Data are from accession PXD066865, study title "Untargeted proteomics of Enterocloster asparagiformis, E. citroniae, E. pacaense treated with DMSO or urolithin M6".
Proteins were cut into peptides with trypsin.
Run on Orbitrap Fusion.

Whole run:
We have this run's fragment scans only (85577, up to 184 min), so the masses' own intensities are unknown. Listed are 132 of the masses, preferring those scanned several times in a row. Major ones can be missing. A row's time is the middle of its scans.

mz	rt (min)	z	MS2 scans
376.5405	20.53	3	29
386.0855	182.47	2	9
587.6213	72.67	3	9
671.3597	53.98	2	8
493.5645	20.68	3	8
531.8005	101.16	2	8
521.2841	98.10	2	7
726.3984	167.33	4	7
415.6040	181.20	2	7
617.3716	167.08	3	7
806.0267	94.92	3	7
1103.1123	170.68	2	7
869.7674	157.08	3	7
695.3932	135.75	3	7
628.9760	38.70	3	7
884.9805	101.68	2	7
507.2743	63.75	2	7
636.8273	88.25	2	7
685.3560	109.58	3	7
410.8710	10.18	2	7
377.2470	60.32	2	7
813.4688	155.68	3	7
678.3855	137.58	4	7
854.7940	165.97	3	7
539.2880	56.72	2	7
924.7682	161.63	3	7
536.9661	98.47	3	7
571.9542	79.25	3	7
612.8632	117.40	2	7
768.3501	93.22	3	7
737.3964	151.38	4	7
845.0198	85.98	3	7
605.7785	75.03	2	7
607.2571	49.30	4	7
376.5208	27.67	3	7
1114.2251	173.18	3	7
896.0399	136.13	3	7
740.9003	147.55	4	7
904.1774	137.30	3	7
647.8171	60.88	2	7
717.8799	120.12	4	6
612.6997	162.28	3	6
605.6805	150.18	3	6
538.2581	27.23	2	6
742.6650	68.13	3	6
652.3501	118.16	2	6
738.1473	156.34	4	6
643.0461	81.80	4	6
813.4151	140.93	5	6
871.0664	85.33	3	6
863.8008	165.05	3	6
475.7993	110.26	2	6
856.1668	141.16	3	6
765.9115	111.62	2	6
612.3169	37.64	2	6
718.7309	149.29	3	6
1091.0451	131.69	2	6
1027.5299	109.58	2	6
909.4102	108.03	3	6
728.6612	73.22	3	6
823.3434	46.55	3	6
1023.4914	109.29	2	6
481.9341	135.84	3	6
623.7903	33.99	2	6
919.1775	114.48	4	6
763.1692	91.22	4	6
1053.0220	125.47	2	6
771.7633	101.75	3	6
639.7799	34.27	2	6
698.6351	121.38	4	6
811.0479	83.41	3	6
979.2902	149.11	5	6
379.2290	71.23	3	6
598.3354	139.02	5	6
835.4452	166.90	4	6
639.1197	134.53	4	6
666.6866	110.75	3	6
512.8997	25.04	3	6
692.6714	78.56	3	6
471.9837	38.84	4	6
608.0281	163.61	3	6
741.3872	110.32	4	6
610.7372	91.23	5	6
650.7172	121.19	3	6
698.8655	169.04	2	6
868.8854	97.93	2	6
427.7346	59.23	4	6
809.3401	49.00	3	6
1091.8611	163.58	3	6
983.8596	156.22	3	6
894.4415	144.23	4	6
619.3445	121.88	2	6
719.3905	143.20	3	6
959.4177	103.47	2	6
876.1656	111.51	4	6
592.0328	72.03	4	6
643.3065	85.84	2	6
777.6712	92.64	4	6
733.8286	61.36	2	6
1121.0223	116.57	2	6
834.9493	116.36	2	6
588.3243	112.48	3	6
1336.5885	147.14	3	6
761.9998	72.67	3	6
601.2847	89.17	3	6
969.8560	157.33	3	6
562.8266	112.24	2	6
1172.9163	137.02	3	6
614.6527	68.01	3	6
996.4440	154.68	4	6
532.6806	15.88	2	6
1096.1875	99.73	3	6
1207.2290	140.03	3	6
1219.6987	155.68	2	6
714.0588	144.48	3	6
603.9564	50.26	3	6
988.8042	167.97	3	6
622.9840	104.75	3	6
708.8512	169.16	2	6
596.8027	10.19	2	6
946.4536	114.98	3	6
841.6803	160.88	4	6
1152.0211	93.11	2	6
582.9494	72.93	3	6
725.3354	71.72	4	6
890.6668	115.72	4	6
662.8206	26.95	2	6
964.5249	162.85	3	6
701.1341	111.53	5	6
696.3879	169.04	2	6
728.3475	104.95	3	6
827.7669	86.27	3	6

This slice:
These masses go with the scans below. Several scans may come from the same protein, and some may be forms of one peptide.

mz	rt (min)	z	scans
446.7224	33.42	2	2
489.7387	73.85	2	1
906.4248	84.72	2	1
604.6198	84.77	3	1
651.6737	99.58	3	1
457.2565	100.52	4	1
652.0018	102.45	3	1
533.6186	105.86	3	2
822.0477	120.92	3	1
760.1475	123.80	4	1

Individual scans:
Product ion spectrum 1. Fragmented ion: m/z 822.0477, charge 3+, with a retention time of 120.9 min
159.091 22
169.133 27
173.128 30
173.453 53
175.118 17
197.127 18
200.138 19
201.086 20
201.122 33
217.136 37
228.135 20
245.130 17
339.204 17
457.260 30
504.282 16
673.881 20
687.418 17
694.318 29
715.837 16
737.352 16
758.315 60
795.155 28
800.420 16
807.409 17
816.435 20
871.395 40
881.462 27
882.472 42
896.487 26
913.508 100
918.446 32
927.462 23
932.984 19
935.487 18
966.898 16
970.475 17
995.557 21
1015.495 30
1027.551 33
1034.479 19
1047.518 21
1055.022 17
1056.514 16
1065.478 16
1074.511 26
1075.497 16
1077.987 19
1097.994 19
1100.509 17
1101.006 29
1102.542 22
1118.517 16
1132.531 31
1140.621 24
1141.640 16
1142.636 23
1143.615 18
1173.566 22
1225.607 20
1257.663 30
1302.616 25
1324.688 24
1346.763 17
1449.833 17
Peaks accounted for:
* 175.12 = y(1) +R
* 758.32 = y(6)
* 871.40 = y(7) +I
* 1034.48 = y(8) +Y
* 1132.53 = y(19)²⁺
* 201.12 = b(2) +SL
* 1074.51 = b(10)
* 1173.57 = b(11) +V
* 1302.62 = b(12) +E
* 715.84 = b(13)²⁺ +Q
* 927.46 = b(16)²⁺ +YIF
* 694.32 = y(6)-CH4SO
* 1100.51 = y(19)-CH4SO²⁺
* 1056.51 = b(10)-H2O
* 918.45 = b(16)-H2O²⁺
* 173.13 = a(2)
* 1101.01 = y(19)-CH4SO²⁺+i
Candidate: SLATDETREAVEQYIFDSSM(ox)R 90%
Source protein: Leucine--tRNA ligase (leuS, A0ABV2FTY5, Enterocloster citroniae)

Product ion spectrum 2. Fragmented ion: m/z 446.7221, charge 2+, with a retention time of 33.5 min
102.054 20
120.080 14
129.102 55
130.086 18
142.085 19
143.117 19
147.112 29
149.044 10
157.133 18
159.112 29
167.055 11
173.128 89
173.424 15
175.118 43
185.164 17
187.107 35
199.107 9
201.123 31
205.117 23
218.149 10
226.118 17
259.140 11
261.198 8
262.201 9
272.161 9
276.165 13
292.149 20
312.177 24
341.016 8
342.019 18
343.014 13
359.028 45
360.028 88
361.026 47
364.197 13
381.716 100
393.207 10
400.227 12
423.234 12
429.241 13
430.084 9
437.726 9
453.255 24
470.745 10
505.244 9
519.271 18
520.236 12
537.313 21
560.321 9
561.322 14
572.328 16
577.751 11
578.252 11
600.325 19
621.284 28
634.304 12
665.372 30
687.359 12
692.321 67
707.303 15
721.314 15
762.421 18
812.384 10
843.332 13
Peaks accounted for:
* 175.12 = y(1) +R
* 276.17 = y(2) +T
* 520.24 = y(4) +DE
* 621.28 = y(5) +T
* 692.32 = y(6) +A
* 201.12 = b(2) +SL
* 272.16 = b(3) +A
* 259.14 = y(2)-NH3
* 173.13 = a(2)
* 102.05 = imm E
Candidate: SLATDETR 99%
Source protein: Leucine--tRNA ligase (leuS, A0ABV2FTY5, Enterocloster citroniae)

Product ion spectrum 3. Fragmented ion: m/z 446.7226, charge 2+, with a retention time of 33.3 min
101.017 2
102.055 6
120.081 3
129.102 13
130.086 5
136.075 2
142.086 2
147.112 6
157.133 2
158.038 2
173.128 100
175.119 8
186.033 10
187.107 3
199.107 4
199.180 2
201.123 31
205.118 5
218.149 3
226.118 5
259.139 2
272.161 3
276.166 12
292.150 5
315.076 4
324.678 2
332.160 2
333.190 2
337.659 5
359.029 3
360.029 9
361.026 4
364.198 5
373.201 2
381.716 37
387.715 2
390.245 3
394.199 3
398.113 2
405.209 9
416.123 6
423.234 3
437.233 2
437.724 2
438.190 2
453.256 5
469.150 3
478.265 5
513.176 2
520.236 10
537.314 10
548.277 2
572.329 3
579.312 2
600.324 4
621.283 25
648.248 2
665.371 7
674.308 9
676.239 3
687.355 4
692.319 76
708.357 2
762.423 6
The same precursor as scan 2 and at about the same time. The peaks in common include that scan's b(2), b(3), y(1), y(2), y(4), y(5) and y(6).
Peaks accounted for:
* 175.12 = y(1) +R
* 276.17 = y(2) +T
* 405.21 = y(3) +E
* 520.24 = y(4) +D
* 621.28 = y(5) +T
* 692.32 = y(6) +A
* 201.12 = b(2) +SL
* 272.16 = b(3) +A
* 259.14 = y(2)-NH3
* 674.31 = y(6)-H2O
* 337.66 = y(6)-H2O²⁺
* 394.20 = y(7)-H2O²⁺
* 173.13 = a(2)
* 102.06 = imm E
Candidate: SLATDETR 99%
Source protein: Leucine--tRNA ligase (leuS, A0ABV2FTY5, Enterocloster citroniae)

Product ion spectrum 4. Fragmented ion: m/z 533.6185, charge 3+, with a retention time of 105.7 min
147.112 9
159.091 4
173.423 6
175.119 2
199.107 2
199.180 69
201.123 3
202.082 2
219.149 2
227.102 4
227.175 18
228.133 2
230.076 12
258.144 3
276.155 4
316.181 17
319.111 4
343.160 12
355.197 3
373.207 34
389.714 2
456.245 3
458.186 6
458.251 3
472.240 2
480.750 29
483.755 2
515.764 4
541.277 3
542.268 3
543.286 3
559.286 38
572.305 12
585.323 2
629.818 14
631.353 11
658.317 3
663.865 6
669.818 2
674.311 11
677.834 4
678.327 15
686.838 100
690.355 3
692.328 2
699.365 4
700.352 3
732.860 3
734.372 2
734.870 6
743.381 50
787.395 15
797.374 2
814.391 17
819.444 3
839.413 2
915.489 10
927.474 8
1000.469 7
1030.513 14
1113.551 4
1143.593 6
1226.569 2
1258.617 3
Peaks accounted for:
* 147.11 = y(1) +K
* 276.16 = y(2) +E
* 373.21 = y(3) +P
* 559.29 = y(4) +W
* 674.31 = y(5) +D
* 787.40 = y(6) +L
* 915.49 = y(7) +K
* 458.25 = y(7)²⁺
* 1030.51 = y(8) +D
* 515.76 = y(8)²⁺
* 1143.59 = y(9) +L
* 572.31 = y(9)²⁺
* 1258.62 = y(10) +D
* 629.82 = y(10)²⁺
* 686.84 = y(11)²⁺ +N
* 743.38 = y(12)²⁺ +L
* 227.18 = b(2) +LL
* 456.25 = b(4) +ND
* 258.14 = y(2)-H2O
* 355.20 = y(3)-H2O
* 541.28 = y(4)-H2O
* 677.83 = y(11)-H2O²⁺
* 678.33 = y(11)-NH3²⁺
* 734.37 = y(12)-H2O²⁺
* 734.87 = y(12)-NH3²⁺
* 199.18 = a(2)
* 199.11 = internal PE-CO
* 202.08 = internal ND-CO
* 227.10 = internal PE
* 228.13 = internal LN
* 230.08 = internal ND
* 343.16 = internal LND
* 458.19 = internal NDLD
* 472.24 = internal DLDK
* 159.09 = imm W
Candidate: LLNDLDKLDWPEK 99%
Source protein: Leucine--tRNA ligase (leuS, A0ABV2FTY5, Enterocloster citroniae)

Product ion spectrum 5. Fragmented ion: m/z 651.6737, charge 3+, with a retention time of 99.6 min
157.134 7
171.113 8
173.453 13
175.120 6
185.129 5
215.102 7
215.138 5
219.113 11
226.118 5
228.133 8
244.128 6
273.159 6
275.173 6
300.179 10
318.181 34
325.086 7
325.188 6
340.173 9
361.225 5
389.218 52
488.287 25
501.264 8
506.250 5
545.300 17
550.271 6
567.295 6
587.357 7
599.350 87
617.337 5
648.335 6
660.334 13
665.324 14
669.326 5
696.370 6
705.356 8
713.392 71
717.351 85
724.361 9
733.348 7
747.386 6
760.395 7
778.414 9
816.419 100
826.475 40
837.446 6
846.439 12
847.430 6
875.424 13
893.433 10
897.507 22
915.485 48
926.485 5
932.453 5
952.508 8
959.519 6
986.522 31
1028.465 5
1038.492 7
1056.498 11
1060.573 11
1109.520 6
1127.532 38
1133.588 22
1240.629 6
Peaks accounted for:
* 275.17 = y(3) +GAK
* 389.22 = y(4) +N
* 599.35 = y(6) +PL
* 300.18 = y(6)²⁺
* 713.39 = y(7) +N
* 826.48 = y(8) +I
* 897.51 = y(9) +A
* 1060.57 = y(10) +Y
* 244.13 = b(2) +DK
* 501.26 = b(5) +TGV
* 648.34 = b(6) +F
* 893.43 = b(9) +TGS
* 1056.50 = b(10) +Y
* 1127.53 = b(11) +A
* 1240.63 = b(12) +I
* 696.37 = y(7)-NH3
* 846.44 = y(17)-H2O²⁺
* 226.12 = b(2)-H2O
* 875.42 = b(9)-H2O
* 1038.49 = b(10)-H2O
* 1109.52 = b(11)-H2O
* 669.33 = b(13)-NH3²⁺
* 717.35 = b(14)-H2O²⁺
* 157.13 = internal AI-CO
* 185.13 = internal AI
* 228.13 = internal IN
* 325.19 = internal INP
Candidate: DKTGVFTGSYAINPLNGAK 99%
Source protein: Leucine--tRNA ligase (leuS, A0ABV2FTY5, Enterocloster citroniae)

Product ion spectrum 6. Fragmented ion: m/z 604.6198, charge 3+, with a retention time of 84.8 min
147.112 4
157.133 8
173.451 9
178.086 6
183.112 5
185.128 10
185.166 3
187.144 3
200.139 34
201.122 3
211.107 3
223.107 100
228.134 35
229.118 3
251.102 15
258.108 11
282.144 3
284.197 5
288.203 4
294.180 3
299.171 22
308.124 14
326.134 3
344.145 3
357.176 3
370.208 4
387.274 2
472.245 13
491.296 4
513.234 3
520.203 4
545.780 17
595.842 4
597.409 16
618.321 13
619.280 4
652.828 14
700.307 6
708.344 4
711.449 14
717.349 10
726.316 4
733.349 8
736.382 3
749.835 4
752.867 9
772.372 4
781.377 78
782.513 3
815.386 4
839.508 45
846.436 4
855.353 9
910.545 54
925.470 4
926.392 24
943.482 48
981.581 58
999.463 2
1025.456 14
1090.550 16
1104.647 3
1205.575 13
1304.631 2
Peaks accounted for:
* 147.11 = y(1) +K
* 618.32 = y(5)
* 733.35 = y(6) +D
* 846.44 = y(7) +I
* 943.48 = y(8) +P
* 472.25 = y(8)²⁺
* 1090.55 = y(9) +F
* 545.78 = y(9)²⁺
* 1205.58 = y(10) +D
* 652.83 = y(11)²⁺ +V
* 717.35 = y(12)²⁺ +E
* 752.87 = y(13)²⁺ +A
* 781.38 = y(14)²⁺ +G
* 251.10 = b(2) +SY
* 308.12 = b(3) +G
* 925.47 = y(8)-H2O
* 708.34 = y(12)-H2O²⁺
* 772.37 = y(14)-H2O²⁺
* 223.11 = a(2)
* 201.12 = internal EV-CO
* 211.11 = internal EV-H2O
* 229.12 = internal EV
* 258.11 = internal GAE
* 326.13 = internal EVD-H2O
* 344.15 = internal EVD
* 357.18 = internal GAEV
Candidate: SYGAEVDFPIDGREEK 99%
Source protein: Leucine--tRNA ligase (leuS, A0ABV2FTY5, Enterocloster citroniae)
Likely interfering peptide: NLAAGANPIVLR (2+, m/z 604.86): b(2) 228.13, y(2) 288.20, b(3) 299.17, b(4) 370.21, y(3) 387.27, y(5) 597.41, y(6) 711.45, y(8) 839.51, y(9) 910.55, y(10) 981.58

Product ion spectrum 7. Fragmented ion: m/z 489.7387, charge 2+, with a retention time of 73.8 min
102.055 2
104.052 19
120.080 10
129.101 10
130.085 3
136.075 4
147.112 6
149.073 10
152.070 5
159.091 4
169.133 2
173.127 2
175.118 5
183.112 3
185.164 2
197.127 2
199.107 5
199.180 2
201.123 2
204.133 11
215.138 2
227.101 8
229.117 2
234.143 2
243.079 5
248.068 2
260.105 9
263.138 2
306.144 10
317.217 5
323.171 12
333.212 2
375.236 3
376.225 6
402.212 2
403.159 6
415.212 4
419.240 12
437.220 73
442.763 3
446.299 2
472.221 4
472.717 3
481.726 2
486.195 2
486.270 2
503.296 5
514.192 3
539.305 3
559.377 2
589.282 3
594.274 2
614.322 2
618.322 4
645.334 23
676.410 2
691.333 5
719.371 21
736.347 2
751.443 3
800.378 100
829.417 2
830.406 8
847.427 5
Peaks accounted for:
* 147.11 = y(1) +K
* 204.13 = y(2) +G
* 317.22 = y(3) +I
* 503.30 = y(4) +W
* 618.32 = y(5) +D
* 719.37 = y(6) +T
* 847.43 = y(7) +Q
* 260.11 = b(2) +MQ
* 129.10 = y(1)-H2O
* 130.09 = y(1)-NH3
* 486.27 = y(4)-NH3
* 829.42 = y(7)-H2O
* 830.41 = y(7)-NH3
* 415.21 = y(7)-H2O²⁺
* 243.08 = b(2)-NH3
* 403.16 = internal TDW
* 104.05 = imm M
* 159.09 = imm W
Candidate: MQTDWIGK 99%
Source protein: Leucine--tRNA ligase (leuS, A0ABV2FTY5, Enterocloster citroniae)

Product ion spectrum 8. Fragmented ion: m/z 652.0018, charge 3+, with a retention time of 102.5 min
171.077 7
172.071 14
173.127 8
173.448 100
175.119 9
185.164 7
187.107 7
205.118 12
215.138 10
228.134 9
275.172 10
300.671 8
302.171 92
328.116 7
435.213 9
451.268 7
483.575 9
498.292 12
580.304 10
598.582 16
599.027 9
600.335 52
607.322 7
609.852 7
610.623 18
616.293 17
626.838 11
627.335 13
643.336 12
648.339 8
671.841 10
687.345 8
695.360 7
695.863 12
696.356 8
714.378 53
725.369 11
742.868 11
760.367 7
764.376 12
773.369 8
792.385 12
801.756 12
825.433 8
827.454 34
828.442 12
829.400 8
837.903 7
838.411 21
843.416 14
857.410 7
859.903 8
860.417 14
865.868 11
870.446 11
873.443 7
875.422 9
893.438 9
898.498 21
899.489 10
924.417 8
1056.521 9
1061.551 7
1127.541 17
Compared with scan 5, the neutral mass is about 0.98 Da heavier. Shared peaks include that scan's b(6), b(9), b(11) and y(3). Moved by the same mass, divided by the ion's charge: scan 5's y(6) to 600.34, y(6)²⁺ to 300.67, y(7) to 714.38, y(8) to 827.45, y(9) to 898.50.
Peaks accounted for:
* 275.17 = y(3) +GAK
* 600.34 = y(6) +PLN(deam)
* 300.67 = y(6)²⁺
* 714.38 = y(7) +N
* 827.45 = y(8) +I
* 898.50 = y(9) +A
* 1061.55 = y(10) +Y
* 648.34 = b(6)
* 893.44 = b(9) +TGS
* 1127.54 = b(11) +YA
* 875.42 = b(9)-H2O
* 860.42 = b(17)-NH3²⁺
Candidate: DKTGVFTGSYAINPLN(deam)GAK 85% / other 15%
Source protein: Leucine--tRNA ligase (leuS, A0ABV2FTY5, Enterocloster citroniae)

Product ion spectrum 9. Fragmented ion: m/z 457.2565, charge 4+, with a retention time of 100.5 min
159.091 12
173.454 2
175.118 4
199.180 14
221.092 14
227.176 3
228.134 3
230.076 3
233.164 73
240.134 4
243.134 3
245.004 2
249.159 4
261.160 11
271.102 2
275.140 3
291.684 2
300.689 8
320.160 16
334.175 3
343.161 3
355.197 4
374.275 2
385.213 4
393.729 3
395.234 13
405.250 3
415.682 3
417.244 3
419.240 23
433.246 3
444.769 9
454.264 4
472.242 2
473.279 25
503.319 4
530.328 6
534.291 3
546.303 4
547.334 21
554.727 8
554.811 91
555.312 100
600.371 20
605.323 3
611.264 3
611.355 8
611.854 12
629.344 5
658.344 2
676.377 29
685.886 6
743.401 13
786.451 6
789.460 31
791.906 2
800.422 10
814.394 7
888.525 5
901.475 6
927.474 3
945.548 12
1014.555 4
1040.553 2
Relative to scan 4, this peptide measures about 227.16 Da heavier. Shared peaks include scan 4's b(2). Moved by the same mass: scan 4's y(1) to 374.28 (y(3) here), y(2) to 503.32 (y(4) here), y(3) to 600.37 (y(5) here), y(4) to 786.45 (y(6) here), y(5) to 901.48 (y(7) here).
Peaks accounted for:
* 374.28 = y(3) +KVK
* 503.32 = y(4) +E
* 600.37 = y(5) +P
* 300.69 = y(5)²⁺
* 786.45 = y(6) +W
* 393.73 = y(6)²⁺
* 901.48 = y(7) +D
* 1014.56 = y(8) +L
* 629.34 = y(10)²⁺ +DK
* 685.89 = y(11)²⁺ +L
* 743.40 = y(12)²⁺ +D
* 800.42 = y(13)²⁺ +N
* 227.18 = b(2) +LL
* 1040.55 = b(9)
* 291.68 = y(5)-H2O²⁺
* 385.21 = y(6)-NH3²⁺
* 791.91 = y(13)-NH3²⁺
* 454.26 = b(8)-H2O²⁺
* 199.18 = a(2)
* 159.09 = imm W
Candidate: LLNDLDKLDWPEKVK 99%
Source protein: Leucine--tRNA ligase (leuS, A0ABV2FTY5, Enterocloster citroniae)
Likely interfering peptide: FIYGVLEKPFR (3+, m/z 456.93): y(1) 175.12, b(2) 261.16, y(3) 419.24, y(4) 547.33, y(5) 676.38, y(6) 789.46, y(7) 888.53, y(8) 945.55

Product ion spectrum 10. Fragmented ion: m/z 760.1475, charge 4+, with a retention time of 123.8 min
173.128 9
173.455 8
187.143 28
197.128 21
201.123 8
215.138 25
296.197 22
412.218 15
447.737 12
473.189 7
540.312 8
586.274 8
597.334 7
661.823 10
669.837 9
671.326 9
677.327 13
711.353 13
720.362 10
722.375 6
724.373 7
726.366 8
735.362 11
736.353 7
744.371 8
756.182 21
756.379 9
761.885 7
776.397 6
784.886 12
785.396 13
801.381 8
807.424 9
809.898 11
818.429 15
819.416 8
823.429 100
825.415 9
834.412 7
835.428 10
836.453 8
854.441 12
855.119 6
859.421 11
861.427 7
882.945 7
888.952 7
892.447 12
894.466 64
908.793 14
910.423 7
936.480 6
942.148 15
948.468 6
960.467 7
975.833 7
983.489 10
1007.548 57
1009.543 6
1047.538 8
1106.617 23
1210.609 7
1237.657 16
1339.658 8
Peaks accounted for:
* 597.33 = y(5)
* 823.43 = y(7) +PE
* 412.22 = y(7)²⁺
* 894.47 = y(8) +A
* 447.74 = y(8)²⁺
* 1007.55 = y(9) +L
* 1106.62 = y(10) +V
* 1237.66 = y(11) +M
* 807.42 = y(15)²⁺
* 888.95 = y(16)²⁺ +Y
* 854.44 = y(23)³⁺
* 908.79 = y(24)³⁺ +Y
* 215.14 = b(2) +IT
* 1047.54 = b(9)
* 201.12 = y(2)-NH3
* 936.48 = y(17)-H2O²⁺
* 197.13 = b(2)-H2O
* 296.20 = b(3)-H2O
* 892.45 = b(16)-NH3²⁺
* 187.14 = a(2)
* 677.33 = internal PEHELA
Candidate: ITVYTTRPDTLYGATFMVLAPEHELAK 99%
Source protein: Leucine--tRNA ligase (leuS, A0ABV2FTY5, Enterocloster citroniae)

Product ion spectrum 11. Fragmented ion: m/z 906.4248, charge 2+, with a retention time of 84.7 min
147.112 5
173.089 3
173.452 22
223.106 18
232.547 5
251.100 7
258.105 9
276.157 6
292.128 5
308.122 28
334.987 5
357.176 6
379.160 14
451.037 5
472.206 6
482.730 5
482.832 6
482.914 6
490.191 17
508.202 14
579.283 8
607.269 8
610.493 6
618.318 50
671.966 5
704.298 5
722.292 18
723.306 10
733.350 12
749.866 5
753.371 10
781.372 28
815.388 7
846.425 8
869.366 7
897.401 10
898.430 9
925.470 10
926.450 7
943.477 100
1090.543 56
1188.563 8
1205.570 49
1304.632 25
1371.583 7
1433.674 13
The same neutral mass as scan 6, at another charge and at about the same time. Recurring here: scan 6's y(1), y(5), y(6), y(7), y(8), y(9), y(10) and y(14)²⁺.
Peaks accounted for:
* 147.11 = y(1) +K
* 276.16 = y(2) +E
* 618.32 = y(5) +GRE
* 733.35 = y(6) +D
* 846.43 = y(7) +I
* 943.48 = y(8) +P
* 1090.54 = y(9) +F
* 1205.57 = y(10) +D
* 1304.63 = y(11) +V
* 1433.67 = y(12) +E
* 781.37 = y(14)²⁺ +GA
* 251.10 = b(2) +SY
* 308.12 = b(3) +G
* 379.16 = b(4) +A
* 508.20 = b(5) +E
* 607.27 = b(6) +V
* 722.29 = b(7) +D
* 869.37 = b(8) +F
* 925.47 = y(8)-H2O
* 926.45 = y(8)-NH3
* 490.19 = b(5)-H2O
* 223.11 = a(2)
* 258.11 = internal GAE
* 292.13 = internal YGA
* 357.18 = internal GAEV
Candidate: SYGAEVDFPIDGREEK 99%
Source protein: Leucine--tRNA ligase (leuS, A0ABV2FTY5, Enterocloster citroniae)

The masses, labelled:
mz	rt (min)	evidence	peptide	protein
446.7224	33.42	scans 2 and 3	SLATDETR	leuS
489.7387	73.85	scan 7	MQTDWIGK	leuS
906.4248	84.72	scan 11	SYGAEVDFPIDGREEK	leuS
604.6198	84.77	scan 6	SYGAEVDFPIDGREEK	leuS
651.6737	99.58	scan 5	DKTGVFTGSYAINPLNGAK	leuS
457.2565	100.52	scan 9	LLNDLDKLDWPEKVK	leuS
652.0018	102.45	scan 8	DKTGVFTGSYAINPLN(deam)GAK	leuS
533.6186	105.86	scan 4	LLNDLDKLDWPEK	leuS
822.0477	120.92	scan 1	SLATDETREAVEQYIFDSSM(ox)R	leuS
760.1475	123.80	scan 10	ITVYTTRPDTLYGATFMVLAPEHELAK	leuS

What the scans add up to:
- Scans 1, 2, 3, 4, 5, 6, 7, 8, 9, 10 and 11: 8 peptides of Leucine--tRNA ligase (leuS, A0ABV2FTY5, Enterocloster citroniae). These scans cover residues 201-215, 217-288 and 298-316 of its 804 residues.